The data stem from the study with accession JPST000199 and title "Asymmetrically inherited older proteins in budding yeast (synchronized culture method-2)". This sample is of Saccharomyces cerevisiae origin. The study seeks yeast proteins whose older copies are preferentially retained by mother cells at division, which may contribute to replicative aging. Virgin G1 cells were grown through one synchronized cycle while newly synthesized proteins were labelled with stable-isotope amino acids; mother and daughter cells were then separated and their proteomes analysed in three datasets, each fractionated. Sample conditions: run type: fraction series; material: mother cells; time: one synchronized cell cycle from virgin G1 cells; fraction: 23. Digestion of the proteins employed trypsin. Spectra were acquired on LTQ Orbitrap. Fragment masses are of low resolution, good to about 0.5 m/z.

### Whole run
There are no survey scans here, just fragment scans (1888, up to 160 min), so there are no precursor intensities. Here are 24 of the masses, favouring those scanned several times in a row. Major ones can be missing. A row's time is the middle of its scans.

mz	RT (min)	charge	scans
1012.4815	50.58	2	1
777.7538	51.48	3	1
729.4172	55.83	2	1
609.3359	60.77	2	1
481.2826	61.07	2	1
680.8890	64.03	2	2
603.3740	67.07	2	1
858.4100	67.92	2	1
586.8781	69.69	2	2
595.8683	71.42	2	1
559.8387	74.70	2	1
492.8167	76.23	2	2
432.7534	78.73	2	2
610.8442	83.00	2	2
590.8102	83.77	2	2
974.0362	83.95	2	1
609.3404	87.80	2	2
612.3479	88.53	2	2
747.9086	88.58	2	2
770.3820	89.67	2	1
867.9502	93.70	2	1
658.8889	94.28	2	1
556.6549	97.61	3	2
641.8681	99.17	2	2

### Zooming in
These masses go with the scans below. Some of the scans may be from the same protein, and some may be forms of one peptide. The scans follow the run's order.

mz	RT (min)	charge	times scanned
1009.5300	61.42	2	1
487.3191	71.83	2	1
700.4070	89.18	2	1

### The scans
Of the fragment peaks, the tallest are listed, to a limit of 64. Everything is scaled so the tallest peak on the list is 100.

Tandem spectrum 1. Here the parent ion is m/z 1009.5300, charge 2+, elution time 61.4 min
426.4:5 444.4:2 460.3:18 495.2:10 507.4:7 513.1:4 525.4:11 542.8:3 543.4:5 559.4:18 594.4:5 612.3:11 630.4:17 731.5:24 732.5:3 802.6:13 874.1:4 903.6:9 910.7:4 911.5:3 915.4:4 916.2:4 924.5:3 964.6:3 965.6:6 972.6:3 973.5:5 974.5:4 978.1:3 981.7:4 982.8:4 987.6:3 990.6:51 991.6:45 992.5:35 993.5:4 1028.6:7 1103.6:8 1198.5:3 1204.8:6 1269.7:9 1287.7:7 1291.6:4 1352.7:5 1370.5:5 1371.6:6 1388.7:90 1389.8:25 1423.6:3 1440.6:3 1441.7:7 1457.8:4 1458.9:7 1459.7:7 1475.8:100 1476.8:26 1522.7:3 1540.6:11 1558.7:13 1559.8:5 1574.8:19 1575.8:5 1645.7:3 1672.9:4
Possible identities:
#1 VATTAVSPSTISTATAVNNGR (99%)
Source protein: Transcriptional regulatory protein PHO23 (PHO23, P50947)
Fragment matches:
- y4, 460.3
- y5, 559.4
- y7, 731.5
- y8, 802.6
- y9, 903.6
- y10, 990.6
- y11, 1103.6
- y12, 1204.8
- y13, 1291.6
- y14, 1388.7
- y15, 1475.8
- y16, 1574.8
- y18^2, 874.1
- y19^2, 924.5
- b5, 444.4
- b6, 543.4
- b11, 1028.6
- b14, 1287.7
- b16, 1459.7
- b17, 1558.7
- b18, 1672.9
- y10-18, 972.6
- y10-17, 973.5
- y15-18, 1457.8
- b5-18, 426.4
- b6-18, 525.4
- b14-18, 1269.7
- b16-18, 1441.7
- b7-18 or y6-18, 612.3
- y6 or b7, 630.4
- y7 iso1, 732.5
- y14 iso1, 1389.8
- y15 iso1, 1476.8
- b17 iso1, 1559.8
- y16 iso1, 1575.8

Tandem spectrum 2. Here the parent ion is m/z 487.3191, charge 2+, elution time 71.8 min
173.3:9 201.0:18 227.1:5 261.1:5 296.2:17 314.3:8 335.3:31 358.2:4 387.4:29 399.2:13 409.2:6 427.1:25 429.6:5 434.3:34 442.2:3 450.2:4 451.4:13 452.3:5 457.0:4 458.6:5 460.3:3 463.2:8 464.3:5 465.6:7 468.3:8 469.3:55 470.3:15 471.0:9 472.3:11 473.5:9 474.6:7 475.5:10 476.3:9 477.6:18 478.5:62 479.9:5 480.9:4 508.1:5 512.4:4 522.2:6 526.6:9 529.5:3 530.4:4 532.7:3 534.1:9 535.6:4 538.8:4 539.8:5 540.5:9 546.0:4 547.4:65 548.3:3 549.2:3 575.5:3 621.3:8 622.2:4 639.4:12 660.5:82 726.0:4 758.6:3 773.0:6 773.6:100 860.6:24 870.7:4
Possible identities:
#1 ISIIIVSTK (99%)
Source protein: F-actin-capping protein subunit alpha (CAP1, P28495)
Fragment matches:
- y3, 335.3
- y4, 434.3
- y5, 547.4
- y6, 660.5
- y7, 773.6
- y7^2, 387.4
- y8, 860.6
- b2, 201.0
- b3, 314.3
- b4, 427.1
- b5, 540.5
- b6, 639.4
- y5-18, 529.5
- y5-17, 530.4
- b3-18, 296.2
- b6-18, 621.3
- a2, 173.3
- p-18^2, 478.5
- y5 iso1, 548.3
- b6-18 iso1, 622.2

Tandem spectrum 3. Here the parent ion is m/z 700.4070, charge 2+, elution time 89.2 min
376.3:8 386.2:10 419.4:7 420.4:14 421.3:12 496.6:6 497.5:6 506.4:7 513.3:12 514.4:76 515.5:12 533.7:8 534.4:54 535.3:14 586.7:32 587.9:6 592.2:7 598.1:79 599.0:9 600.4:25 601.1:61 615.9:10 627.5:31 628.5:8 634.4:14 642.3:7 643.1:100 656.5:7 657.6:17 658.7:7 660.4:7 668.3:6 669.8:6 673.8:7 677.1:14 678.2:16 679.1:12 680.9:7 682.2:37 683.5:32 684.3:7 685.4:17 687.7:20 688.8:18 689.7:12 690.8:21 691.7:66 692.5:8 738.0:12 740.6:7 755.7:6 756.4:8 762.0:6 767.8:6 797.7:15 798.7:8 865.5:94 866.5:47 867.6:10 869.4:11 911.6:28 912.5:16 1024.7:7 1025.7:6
Possible identities:
#1 DLFLNGLLPNRK (99%)
Source protein: Ribosome biogenesis protein MAK21 (MAK21, Q12176)
Fragment matches:
- y4, 514.4
- y5, 627.5
- y6, 740.6
- y7, 797.7
- y8, 911.6
- y9, 1024.7
- y9^2, 513.3
- y10^2, 586.7
- y11^2, 643.1
- b3, 376.3
- b6, 660.4
- y4-17, 497.5
- b6-18, 642.3
- b7-17, 756.4
- p-18^2, 691.7
- y4 iso1, 515.5
- y5 iso1, 628.5
- y7 iso1, 798.7
- y8 iso1, 912.5

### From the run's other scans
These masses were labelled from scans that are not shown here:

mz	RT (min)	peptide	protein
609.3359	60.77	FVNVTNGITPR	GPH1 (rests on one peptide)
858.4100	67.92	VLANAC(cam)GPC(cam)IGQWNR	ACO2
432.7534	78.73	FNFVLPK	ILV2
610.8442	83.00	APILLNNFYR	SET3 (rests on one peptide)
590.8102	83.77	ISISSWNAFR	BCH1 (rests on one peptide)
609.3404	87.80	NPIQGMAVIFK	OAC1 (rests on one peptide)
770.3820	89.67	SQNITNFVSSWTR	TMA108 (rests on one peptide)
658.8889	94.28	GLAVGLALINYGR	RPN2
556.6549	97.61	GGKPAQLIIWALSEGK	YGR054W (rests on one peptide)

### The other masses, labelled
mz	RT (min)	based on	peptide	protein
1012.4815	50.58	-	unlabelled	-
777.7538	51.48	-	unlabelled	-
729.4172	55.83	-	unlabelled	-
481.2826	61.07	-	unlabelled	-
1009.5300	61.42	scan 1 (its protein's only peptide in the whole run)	VATTAVSPSTISTATAVNNGR	PHO23 (rests on one peptide)
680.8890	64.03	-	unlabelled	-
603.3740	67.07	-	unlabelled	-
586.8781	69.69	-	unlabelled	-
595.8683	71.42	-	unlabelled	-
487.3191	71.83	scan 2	ISIIIVSTK	CAP1
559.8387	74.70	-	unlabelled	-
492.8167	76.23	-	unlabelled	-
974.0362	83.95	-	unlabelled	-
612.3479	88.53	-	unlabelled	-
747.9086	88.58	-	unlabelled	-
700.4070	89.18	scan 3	DLFLNGLLPNRK	MAK21
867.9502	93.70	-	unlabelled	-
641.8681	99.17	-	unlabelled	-